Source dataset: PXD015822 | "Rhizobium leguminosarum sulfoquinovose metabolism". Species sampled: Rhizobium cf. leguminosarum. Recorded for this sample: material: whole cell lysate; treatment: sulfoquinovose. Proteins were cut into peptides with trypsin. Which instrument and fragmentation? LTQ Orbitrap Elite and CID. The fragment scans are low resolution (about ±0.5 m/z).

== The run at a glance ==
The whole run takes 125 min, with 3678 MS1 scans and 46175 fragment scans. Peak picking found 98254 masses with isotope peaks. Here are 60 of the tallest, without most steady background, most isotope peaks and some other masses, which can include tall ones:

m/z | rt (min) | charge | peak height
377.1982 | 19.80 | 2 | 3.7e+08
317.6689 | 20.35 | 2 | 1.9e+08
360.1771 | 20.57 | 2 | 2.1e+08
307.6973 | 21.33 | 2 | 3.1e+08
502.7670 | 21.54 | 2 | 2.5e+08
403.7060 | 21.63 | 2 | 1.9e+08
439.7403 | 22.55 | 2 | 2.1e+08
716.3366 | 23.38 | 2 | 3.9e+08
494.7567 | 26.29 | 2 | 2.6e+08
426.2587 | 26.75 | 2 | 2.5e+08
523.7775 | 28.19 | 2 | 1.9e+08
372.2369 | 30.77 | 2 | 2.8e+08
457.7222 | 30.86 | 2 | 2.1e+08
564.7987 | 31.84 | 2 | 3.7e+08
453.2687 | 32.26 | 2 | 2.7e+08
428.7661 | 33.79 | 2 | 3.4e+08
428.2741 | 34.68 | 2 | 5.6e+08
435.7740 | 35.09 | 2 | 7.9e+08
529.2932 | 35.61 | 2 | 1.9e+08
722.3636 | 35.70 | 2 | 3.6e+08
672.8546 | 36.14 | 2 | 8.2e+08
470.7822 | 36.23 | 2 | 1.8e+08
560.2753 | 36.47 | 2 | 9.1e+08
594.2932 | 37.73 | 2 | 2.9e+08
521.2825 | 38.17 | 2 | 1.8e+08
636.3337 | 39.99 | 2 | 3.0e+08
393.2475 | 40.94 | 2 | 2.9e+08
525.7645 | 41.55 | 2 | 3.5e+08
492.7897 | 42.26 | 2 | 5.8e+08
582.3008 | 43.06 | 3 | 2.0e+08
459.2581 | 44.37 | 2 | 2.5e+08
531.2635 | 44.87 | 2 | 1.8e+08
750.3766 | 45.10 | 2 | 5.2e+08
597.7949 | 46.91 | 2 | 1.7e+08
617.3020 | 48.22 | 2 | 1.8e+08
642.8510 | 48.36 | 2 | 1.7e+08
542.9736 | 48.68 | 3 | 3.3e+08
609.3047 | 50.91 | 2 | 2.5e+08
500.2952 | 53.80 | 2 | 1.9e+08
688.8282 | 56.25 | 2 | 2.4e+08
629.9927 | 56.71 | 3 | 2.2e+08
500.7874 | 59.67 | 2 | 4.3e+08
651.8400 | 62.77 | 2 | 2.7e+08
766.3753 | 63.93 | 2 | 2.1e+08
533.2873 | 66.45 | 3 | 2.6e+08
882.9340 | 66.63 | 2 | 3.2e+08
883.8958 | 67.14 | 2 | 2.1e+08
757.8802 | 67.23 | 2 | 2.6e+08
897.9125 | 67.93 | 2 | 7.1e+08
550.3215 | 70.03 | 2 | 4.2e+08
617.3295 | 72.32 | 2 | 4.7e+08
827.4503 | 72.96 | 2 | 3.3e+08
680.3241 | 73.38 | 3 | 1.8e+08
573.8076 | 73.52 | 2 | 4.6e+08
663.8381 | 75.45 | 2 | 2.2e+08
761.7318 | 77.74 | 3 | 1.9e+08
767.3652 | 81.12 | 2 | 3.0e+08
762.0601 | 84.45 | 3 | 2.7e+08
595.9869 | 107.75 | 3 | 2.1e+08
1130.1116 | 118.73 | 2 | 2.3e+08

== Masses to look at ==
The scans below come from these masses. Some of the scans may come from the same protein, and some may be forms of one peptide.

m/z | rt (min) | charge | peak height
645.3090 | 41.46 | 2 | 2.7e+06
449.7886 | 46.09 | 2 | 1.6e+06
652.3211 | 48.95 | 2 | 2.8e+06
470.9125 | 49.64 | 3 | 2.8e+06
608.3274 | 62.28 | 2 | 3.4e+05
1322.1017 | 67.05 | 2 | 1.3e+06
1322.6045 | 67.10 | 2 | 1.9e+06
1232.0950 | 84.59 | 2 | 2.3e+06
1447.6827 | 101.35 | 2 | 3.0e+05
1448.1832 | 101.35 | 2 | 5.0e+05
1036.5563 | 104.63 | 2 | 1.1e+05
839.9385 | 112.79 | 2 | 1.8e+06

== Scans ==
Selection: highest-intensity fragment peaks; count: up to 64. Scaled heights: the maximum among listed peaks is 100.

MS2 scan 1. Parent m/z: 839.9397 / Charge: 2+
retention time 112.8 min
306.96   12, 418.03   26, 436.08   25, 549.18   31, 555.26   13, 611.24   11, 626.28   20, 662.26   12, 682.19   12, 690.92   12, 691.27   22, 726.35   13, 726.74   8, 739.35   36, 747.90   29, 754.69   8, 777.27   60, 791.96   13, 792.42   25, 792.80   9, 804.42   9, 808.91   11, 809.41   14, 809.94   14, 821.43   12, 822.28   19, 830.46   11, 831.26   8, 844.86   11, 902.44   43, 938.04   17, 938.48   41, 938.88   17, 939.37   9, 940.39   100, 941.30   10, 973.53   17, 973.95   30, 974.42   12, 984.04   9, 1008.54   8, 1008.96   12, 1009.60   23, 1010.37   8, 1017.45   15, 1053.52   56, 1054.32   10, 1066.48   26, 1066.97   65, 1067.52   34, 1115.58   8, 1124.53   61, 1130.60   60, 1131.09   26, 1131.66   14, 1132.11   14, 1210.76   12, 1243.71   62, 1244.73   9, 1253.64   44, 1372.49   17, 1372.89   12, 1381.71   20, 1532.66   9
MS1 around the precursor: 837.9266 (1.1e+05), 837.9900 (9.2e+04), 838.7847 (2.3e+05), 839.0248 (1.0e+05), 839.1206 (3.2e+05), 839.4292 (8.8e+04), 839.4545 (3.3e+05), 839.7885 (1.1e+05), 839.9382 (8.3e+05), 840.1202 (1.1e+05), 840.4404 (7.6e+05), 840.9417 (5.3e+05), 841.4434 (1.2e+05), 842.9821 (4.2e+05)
Proposed sequence: ALLQEALYDLLEC(+57.02)K
Confidence: 99%
Labelled peaks:
306.96,y(2)
436.08,y(3)
549.18,y(4)
662.26,y(5)
777.27,y(6)
940.39,y(7)
1053.52,y(8)
1124.53,y(9)
1253.64,y(10)
1381.71,y(11)
691.27,y(11)++
747.90,y(12)++
804.42,y(13)++
555.26,b(5)
626.28,b(6)
739.35,b(7)
902.44,b(8)
1017.45,b(9)
1130.60,b(10)
1243.71,b(11)
1532.66,b(13)
941.30,y(7) 13C
1054.32,y(8) 13C
1244.73,b(11) 13C

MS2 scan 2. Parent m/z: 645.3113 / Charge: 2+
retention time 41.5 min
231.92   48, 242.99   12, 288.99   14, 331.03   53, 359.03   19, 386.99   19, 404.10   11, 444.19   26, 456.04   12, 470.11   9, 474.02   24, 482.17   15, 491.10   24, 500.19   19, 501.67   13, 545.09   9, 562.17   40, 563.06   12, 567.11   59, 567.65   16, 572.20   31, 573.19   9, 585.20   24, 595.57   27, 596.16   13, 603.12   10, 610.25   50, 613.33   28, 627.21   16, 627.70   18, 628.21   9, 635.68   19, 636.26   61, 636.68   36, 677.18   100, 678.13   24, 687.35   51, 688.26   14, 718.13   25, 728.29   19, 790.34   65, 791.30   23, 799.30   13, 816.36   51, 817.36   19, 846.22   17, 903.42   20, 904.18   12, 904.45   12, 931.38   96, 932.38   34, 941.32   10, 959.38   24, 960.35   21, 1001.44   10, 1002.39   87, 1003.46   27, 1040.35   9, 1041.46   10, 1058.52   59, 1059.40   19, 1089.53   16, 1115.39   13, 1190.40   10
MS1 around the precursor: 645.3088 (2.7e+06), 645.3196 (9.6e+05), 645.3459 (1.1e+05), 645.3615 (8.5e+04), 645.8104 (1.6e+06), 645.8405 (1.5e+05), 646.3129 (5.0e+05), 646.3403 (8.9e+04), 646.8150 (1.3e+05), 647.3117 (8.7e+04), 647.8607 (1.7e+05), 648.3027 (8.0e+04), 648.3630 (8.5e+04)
Proposed sequence: VGMADEDQIVGR
Confidence: 99%
Labelled peaks:
231.92,y(2)
331.03,y(3)
444.19,y(4)
572.20,y(5)
687.35,y(6)
816.36,y(7)
931.38,y(8)
1002.39,y(9)
501.67,y(9)++
567.11,y(10)++
1190.40,y(11)
359.03,b(4)
474.02,b(5)
603.12,b(6)
718.13,b(7)
846.22,b(8)
959.38,b(9)
1058.52,b(10)
1115.39,b(11)
799.30,y(7)-NH3
456.04,b(5)-H2O
585.20,b(6)-H2O
941.32,b(9)-H2O
1040.35,b(10)-H2O
1041.46,b(10)-NH3
636.26,precursor-H2O++
573.19,y(5) 13C
688.26,y(6) 13C
817.36,y(7) 13C
932.38,y(8) 13C
1003.46,y(9) 13C
1059.40,b(10) 13C

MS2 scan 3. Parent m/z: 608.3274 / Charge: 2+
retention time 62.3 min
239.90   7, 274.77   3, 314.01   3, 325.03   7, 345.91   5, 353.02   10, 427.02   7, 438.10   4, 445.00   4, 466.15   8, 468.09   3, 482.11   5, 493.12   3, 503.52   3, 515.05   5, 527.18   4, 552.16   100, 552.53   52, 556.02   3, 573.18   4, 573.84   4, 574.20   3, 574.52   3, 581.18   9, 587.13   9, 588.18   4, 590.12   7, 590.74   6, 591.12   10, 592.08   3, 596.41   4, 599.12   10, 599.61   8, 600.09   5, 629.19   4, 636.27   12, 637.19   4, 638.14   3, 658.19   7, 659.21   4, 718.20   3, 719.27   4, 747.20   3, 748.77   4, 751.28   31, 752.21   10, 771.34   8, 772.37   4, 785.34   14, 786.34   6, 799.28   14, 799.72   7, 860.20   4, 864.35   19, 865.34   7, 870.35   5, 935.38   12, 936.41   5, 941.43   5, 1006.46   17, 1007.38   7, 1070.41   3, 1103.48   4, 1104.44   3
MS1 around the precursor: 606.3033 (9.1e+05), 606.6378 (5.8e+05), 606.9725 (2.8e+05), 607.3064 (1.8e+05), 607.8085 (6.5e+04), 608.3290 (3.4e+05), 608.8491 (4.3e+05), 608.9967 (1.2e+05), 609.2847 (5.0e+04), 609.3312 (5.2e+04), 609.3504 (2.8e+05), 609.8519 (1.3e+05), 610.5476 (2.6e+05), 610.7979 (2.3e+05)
Proposed sequence: NC(+57.02)AVIAGLIER
Confidence: 40%
Labelled peaks:
587.13,y(5)
870.35,y(8)
941.43,y(9)
345.91,b(3)
445.00,b(4)
629.19,b(6)
799.28,b(8)
427.02,b(4)-H2O
599.12,precursor-H2O++
588.18,y(5) 13C

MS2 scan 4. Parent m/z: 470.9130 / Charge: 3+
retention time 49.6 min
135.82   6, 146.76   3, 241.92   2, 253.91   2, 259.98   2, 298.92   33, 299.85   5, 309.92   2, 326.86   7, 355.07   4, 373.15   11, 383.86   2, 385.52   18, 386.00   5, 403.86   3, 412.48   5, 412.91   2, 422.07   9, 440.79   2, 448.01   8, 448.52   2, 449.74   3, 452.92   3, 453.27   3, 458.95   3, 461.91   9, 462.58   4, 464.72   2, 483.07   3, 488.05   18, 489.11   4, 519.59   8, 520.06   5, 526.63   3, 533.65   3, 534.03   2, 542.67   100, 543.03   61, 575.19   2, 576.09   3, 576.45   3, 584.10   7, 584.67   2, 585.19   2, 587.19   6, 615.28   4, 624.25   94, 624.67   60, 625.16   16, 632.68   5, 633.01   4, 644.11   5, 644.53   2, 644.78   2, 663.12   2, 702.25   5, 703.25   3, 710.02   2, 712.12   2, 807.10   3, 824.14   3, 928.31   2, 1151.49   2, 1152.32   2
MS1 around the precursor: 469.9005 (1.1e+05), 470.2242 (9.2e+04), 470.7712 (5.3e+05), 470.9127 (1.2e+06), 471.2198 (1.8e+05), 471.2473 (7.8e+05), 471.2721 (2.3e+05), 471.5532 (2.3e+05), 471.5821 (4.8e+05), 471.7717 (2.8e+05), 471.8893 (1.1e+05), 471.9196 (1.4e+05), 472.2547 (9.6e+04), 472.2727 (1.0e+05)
Proposed sequence: YYRPEDVDLLK
Confidence: 99%
Labelled peaks:
259.98,y(2)
373.15,y(3)
488.05,y(4)
587.19,y(5)
702.25,y(6)
928.31,y(8)
542.67,y(9)++
624.25,y(10)++
326.86,b(2)
483.07,b(3)
824.14,b(6)
412.48,b(6)++
461.91,b(7)++
519.59,b(8)++
576.09,b(9)++
632.68,b(10)++
533.65,y(9)-H2O++
298.92,a(2)
489.11,y(4) 13C

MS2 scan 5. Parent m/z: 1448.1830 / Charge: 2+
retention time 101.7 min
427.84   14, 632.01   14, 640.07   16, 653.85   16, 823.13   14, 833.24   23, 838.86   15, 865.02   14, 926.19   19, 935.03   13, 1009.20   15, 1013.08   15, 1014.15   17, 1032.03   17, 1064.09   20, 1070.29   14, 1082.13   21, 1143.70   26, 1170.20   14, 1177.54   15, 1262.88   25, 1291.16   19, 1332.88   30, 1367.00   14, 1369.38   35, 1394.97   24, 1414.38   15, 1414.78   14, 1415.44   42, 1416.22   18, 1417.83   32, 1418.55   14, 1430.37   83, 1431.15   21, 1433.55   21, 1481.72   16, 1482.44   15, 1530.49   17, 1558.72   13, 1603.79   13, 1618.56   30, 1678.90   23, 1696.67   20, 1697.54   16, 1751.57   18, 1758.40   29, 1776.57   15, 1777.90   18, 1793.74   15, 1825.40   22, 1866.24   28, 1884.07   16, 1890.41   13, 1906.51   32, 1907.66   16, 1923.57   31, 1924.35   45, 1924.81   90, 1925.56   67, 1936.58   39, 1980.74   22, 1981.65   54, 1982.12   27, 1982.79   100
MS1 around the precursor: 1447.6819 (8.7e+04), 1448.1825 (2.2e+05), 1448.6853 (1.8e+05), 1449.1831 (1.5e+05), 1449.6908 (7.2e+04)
Proposed sequence: SAGVFFAAYGPPISDSEQ(+0.98)GSSTIYTWR
Confidence: 60%
Could also be: SAGVFFAAYGPPISDSEQGSSTIYTWR at M+1 (confidence 5%)
Deamidation and a 13C precursor both add about 1 Da.
Labelled peaks (top candidate):
926.19,y(7)
1013.08,y(8)
1070.29,y(9)
1415.44,y(12)
1530.49,y(13)
1924.81,y(17)
1981.65,y(18)
1291.16,y(23)++
1369.38,y(25)++
1696.67,b(17)
1697.54,b(17) 13C

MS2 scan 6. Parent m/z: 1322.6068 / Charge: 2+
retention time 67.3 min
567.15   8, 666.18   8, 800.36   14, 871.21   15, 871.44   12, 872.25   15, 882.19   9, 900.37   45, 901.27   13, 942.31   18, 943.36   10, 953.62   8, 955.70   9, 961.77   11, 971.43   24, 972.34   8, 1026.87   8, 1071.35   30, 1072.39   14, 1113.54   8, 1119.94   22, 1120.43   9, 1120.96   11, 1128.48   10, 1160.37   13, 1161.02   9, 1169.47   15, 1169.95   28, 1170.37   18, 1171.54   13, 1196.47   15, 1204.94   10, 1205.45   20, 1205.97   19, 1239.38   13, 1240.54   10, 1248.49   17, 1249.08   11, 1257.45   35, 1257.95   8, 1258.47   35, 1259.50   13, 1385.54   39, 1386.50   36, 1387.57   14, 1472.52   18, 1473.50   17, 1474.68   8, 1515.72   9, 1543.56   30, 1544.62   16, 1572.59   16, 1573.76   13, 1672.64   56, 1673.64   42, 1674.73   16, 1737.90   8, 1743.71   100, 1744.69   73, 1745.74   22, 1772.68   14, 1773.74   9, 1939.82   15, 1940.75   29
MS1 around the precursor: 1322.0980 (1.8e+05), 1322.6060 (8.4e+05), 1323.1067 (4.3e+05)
Proposed sequence: RGAEGEEAAAEGEGASAEAPVLADVASE at M+1
Confidence: 99%
Labelled peaks:
900.37,y(9)
971.43,y(10)
1171.54,y(12)
1258.47,y(13)
1515.72,y(16)
1572.59,y(17)
1772.68,y(19)
800.36,b(8)
871.21,b(9)
942.31,b(10)
1071.35,b(11)
1128.48,b(12)
1257.45,b(13)
1385.54,b(15)
1472.52,b(16)
1543.56,b(17)
1672.64,b(18)
1743.71,b(19)
872.25,b(19)++
1939.82,b(21)
1026.87,b(22)++
1119.94,b(24)++
1169.47,b(25)++
1204.94,b(26)++
1248.49,b(27)++
1239.38,b(13)-H2O
901.27,y(9) 13C
943.36,b(10) 13C
972.34,y(10) 13C
1072.39,b(11) 13C
1259.50,y(13) 13C
1473.50,b(16) 13C
1544.62,b(17) 13C
1573.76,y(17) 13C
1673.64,b(18) 13C
1744.69,b(19) 13C
1773.74,y(19) 13C

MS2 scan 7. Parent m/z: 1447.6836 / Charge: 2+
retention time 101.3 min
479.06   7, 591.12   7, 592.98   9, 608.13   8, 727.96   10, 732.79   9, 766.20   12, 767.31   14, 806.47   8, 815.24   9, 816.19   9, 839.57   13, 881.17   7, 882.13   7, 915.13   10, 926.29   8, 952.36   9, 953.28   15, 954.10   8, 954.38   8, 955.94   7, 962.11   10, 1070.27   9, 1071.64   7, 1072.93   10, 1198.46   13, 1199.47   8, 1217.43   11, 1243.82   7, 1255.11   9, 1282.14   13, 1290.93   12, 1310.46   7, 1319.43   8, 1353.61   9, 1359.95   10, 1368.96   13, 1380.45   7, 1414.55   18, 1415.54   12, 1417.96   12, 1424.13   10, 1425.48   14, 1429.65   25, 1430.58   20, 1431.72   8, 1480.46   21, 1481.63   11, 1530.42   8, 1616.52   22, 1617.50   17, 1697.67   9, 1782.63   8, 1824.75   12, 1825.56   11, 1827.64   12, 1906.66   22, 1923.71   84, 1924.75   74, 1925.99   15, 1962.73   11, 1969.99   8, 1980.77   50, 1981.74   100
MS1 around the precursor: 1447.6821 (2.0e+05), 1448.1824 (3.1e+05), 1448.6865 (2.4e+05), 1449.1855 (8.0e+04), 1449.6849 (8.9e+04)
Proposed sequence: SAGVFFAAYGPPISDSEQGSSTIYTWR
Confidence: 90%
Labelled peaks:
926.29,y(7)
1070.27,y(9)
1198.46,y(10)
1414.55,y(12)
1616.52,y(14)
1923.71,y(17)
1980.77,y(18)
1480.46,b(15)
1824.75,b(18)
608.13,y(4)-NH3
1310.46,y(11)-NH3
1906.66,y(17)-NH3
1962.73,y(18)-H2O
591.12,b(6)-H2O
953.28,b(10)-H2O
954.10,b(10)-H2O 13C
1199.47,y(10) 13C
1415.54,y(12) 13C
1481.63,b(15) 13C
1617.50,y(14) 13C
1825.56,b(18) 13C
1924.75,y(17) 13C

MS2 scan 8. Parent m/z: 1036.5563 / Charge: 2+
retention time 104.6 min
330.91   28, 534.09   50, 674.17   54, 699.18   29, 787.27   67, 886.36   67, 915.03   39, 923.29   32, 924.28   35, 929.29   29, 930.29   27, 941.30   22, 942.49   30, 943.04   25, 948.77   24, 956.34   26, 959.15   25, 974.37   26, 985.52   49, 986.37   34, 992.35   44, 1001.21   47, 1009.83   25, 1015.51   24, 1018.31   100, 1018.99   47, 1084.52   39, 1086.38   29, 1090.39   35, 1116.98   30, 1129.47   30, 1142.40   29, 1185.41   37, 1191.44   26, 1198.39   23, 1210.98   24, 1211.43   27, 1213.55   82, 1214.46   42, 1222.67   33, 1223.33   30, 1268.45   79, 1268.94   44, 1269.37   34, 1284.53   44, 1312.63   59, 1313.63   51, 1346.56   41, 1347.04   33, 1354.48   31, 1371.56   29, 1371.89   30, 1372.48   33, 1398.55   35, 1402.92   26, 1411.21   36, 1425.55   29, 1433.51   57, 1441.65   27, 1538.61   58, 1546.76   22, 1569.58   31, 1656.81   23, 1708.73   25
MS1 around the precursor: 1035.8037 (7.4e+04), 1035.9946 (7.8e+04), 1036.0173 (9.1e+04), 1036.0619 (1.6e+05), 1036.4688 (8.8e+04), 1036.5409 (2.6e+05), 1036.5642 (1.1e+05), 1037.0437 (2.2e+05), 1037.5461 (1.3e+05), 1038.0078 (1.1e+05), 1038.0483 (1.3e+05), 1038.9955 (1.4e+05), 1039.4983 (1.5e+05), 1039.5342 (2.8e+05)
Proposed sequence: unknown

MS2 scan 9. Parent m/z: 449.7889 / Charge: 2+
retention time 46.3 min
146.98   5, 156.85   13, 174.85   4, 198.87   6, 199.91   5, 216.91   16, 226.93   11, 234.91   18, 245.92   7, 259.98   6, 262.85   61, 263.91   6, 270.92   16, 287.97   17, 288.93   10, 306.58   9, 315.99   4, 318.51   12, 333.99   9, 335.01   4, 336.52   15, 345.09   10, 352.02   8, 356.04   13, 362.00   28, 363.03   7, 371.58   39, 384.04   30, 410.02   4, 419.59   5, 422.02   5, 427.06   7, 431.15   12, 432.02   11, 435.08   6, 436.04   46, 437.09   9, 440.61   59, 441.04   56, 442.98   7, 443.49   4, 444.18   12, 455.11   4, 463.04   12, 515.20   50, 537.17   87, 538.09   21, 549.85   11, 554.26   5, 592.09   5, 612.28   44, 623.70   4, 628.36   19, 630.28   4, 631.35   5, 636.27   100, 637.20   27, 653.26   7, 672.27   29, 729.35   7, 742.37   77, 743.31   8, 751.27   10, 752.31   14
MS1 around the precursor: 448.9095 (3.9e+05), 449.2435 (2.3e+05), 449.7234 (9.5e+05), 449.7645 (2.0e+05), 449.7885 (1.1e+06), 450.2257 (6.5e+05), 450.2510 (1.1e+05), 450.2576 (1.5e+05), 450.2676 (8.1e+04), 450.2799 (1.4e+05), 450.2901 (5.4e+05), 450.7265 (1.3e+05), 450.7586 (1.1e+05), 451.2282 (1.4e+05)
Proposed sequence: GVNLAVVVK
Confidence: 50%
Could also be: GVNIAVVVK (confidence 50%)
These differ only by I and L, which have the same mass.
Labelled peaks (top candidate):
146.98,y(1)
245.92,y(2)
345.09,y(3)
444.18,y(4)
515.20,y(5)
628.36,y(6)
742.37,y(7)
371.58,y(7)++
156.85,b(2)
270.92,b(3)
384.04,b(4)
455.11,b(5)
554.26,b(6)
653.26,b(7)
752.31,b(8)
537.17,b(6)-NH3
636.27,b(7)-NH3
356.04,a(4)
440.61,precursor-H2O++
538.09,b(6)-NH3 13C
637.20,b(7)-NH3 13C
743.31,y(7) 13C

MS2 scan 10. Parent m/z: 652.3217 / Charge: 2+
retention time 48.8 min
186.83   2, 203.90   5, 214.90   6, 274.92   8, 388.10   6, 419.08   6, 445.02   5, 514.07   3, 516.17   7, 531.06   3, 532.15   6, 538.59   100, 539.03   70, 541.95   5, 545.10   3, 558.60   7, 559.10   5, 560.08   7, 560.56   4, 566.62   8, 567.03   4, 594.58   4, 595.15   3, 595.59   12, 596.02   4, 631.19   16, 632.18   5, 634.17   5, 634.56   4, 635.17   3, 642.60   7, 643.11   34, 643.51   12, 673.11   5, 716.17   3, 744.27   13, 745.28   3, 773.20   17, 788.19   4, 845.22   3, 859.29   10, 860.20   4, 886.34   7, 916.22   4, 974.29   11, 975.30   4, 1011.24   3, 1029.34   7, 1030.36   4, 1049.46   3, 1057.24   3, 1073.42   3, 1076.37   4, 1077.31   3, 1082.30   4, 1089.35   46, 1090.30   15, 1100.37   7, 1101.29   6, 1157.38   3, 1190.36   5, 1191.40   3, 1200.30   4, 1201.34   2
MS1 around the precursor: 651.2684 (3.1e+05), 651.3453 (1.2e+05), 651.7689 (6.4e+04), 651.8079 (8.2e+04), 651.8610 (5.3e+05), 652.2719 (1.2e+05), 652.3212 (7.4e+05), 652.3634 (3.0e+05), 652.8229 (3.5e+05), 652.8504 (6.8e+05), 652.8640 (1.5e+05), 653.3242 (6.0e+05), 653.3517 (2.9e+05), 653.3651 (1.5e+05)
Proposed sequence: LTDDDLDQIAGK
Confidence: 99%
Labelled peaks:
203.90,y(2)
274.92,y(3)
388.10,y(4)
516.17,y(5)
631.19,y(6)
744.27,y(7)
859.29,y(8)
974.29,y(9)
1089.35,y(10)
545.10,y(10)++
1190.36,y(11)
595.59,y(11)++
214.90,b(2)
445.02,b(4)
560.08,b(5)
673.11,b(6)
788.19,b(7)
916.22,b(8)
1029.34,b(9)
1100.37,b(10)
1157.38,b(11)
1011.24,b(9)-H2O
1082.30,b(10)-H2O
532.15,a(5)
643.11,precursor-H2O++
632.18,y(6) 13C
745.28,y(7) 13C
860.20,y(8) 13C
975.30,y(9) 13C
1030.36,b(9) 13C
1090.30,y(10) 13C
1101.29,b(10) 13C
1191.40,y(11) 13C

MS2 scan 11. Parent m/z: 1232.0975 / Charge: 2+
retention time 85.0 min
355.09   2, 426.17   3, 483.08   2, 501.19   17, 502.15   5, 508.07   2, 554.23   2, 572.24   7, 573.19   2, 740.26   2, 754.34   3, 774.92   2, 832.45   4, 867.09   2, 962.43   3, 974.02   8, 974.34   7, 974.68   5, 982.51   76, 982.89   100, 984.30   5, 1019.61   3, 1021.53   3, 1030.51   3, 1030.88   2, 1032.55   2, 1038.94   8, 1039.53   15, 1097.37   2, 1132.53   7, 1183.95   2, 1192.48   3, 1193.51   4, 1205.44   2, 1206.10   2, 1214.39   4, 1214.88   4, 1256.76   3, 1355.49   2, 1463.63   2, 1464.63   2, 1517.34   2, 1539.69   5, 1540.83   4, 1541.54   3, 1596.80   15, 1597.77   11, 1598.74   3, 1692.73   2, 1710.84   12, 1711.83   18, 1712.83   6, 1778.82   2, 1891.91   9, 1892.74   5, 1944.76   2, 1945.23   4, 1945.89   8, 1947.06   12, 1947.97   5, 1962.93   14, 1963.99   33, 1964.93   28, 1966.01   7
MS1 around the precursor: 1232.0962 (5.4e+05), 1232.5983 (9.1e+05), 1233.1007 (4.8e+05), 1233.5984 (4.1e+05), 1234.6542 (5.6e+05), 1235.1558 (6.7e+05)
Proposed sequence: TVADIPGVNGPSYC(+57.02)AEFLAPEQK
Confidence: 99%
Labelled peaks:
501.19,y(4)
572.24,y(5)
832.45,y(7)
1032.55,y(9)
1192.48,y(10)
1539.69,y(13)
1596.80,y(14)
1710.84,y(15)
1963.99,y(18)
982.89,y(18)++
1038.94,y(19)++
1021.53,b(11)
1778.82,b(17)
1891.91,b(18)
1962.93,b(19)
554.23,y(5)-H2O
1692.73,y(15)-H2O
1945.89,b(19)-NH3 or y(18)-H2O
502.15,y(4) 13C
573.19,y(5) 13C
1540.83,y(13) 13C
1597.77,y(14) 13C
1892.74,b(18) 13C
1964.93,y(18) 13C

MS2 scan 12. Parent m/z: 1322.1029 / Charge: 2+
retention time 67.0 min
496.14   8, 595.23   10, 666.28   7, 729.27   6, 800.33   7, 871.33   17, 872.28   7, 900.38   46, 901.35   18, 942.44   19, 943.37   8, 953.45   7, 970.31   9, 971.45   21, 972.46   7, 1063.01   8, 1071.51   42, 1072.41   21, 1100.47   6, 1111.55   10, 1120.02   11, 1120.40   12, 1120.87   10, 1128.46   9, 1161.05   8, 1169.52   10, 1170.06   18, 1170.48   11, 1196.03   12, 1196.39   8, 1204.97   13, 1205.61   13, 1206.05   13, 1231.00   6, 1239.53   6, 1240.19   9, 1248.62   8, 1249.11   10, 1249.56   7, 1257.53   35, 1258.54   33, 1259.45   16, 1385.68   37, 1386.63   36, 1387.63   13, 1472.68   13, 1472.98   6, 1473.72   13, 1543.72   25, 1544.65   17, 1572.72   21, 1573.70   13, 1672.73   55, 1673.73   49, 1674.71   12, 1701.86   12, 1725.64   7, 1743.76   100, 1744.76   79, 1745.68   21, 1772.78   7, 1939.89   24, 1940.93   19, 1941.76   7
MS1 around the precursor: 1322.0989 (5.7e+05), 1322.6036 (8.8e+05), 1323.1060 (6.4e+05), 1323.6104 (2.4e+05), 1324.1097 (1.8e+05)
Proposed sequence: RGAEGEEAAAEGEGASAEAPVLADVASE
Confidence: 99%
Labelled peaks:
900.38,y(9)
971.45,y(10)
1386.63,y(15)
1572.72,y(17)
1701.86,y(18)
1772.78,y(19)
729.27,b(7)
800.33,b(8)
871.33,b(9)
942.44,b(10)
1071.51,b(11)
1128.46,b(12)
1257.53,b(13)
1385.68,b(15)
1472.68,b(16)
1543.72,b(17)
1672.73,b(18)
1743.76,b(19)
1939.89,b(21)
1120.02,b(24)++
1169.52,b(25)++
1248.62,b(27)++
953.45,y(10)-H2O
1111.55,b(12)-NH3
1239.53,b(13)-H2O
1725.64,b(19)-H2O
872.28,b(9) 13C
901.35,y(9) 13C
943.37,b(10) 13C
972.46,y(10) 13C
1072.41,b(11) 13C
1387.63,y(15) 13C
1544.65,b(17) 13C
1573.70,y(17) 13C
1673.73,b(18) 13C
1744.76,b(19) 13C
1940.93,b(21) 13C

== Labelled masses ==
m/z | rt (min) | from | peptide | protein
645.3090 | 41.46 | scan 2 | VGMADEDQIVGR | MerR family transcriptional regulator (A0A1B1C5D0)
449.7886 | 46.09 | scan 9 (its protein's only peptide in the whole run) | GVNLAVVVK (I or L uncertain) | Uncharacterized protein (A0A4Q1UAV3) (rests on one peptide)
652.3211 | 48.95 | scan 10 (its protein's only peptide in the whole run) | LTDDDLDQIAGK | CsbD-like domain-containing protein (A0A1L3Z8A2) (rests on one peptide)
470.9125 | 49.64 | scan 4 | YYRPEDVDLLK | MerR family transcriptional regulator (A0A1B1C5D0)
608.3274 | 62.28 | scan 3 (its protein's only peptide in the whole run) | NC(+57.02)AVIAGLIER (only a guess) | DEAD/H associated domain protein (A0A2K9YXE5), if the peptide is right (rests on one peptide)
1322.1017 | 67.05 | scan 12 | RGAEGEEAAAEGEGASAEAPVLADVASE | DUF4167 domain-containing protein (A0A4Q8Y7E4)
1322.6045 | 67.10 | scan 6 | RGAEGEEAAAEGEGASAEAPVLADVASE at M+1 | DUF4167 domain-containing protein (A0A4Q8Y7E4)
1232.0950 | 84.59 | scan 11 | TVADIPGVNGPSYC(+57.02)AEFLAPEQK | Lipoprotein (A0A1L3ZGZ3)
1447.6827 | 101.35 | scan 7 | SAGVFFAAYGPPISDSEQGSSTIYTWR | a variant or close relative of Lipoprotein (A0A1L3ZGZ3)
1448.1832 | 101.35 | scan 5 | SAGVFFAAYGPPISDSEQ(+0.98)GSSTIYTWR (uncertain) | a variant or close relative of Lipoprotein (A0A1L3ZGZ3), if the peptide is right
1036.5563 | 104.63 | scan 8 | unknown | -
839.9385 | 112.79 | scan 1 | ALLQEALYDLLEC(+57.02)K | MerR family transcriptional regulator (A0A1B1C5D0)

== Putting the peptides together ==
- Scans 1, 2 and 4: 3 peptides of MerR family transcriptional regulator (BA011_04065, A0A1B1C5D0, Rhizobium leguminosarum). These scans cover residues 48-58, 114-125 and 159-172 of its 179 residues.
- Scans 7 and 11: 2 peptides of Lipoprotein (BMW22_15975, A0A1L3ZGZ3, Rhizobium leguminosarum) or of its close relatives. Scan 5 may belong here too.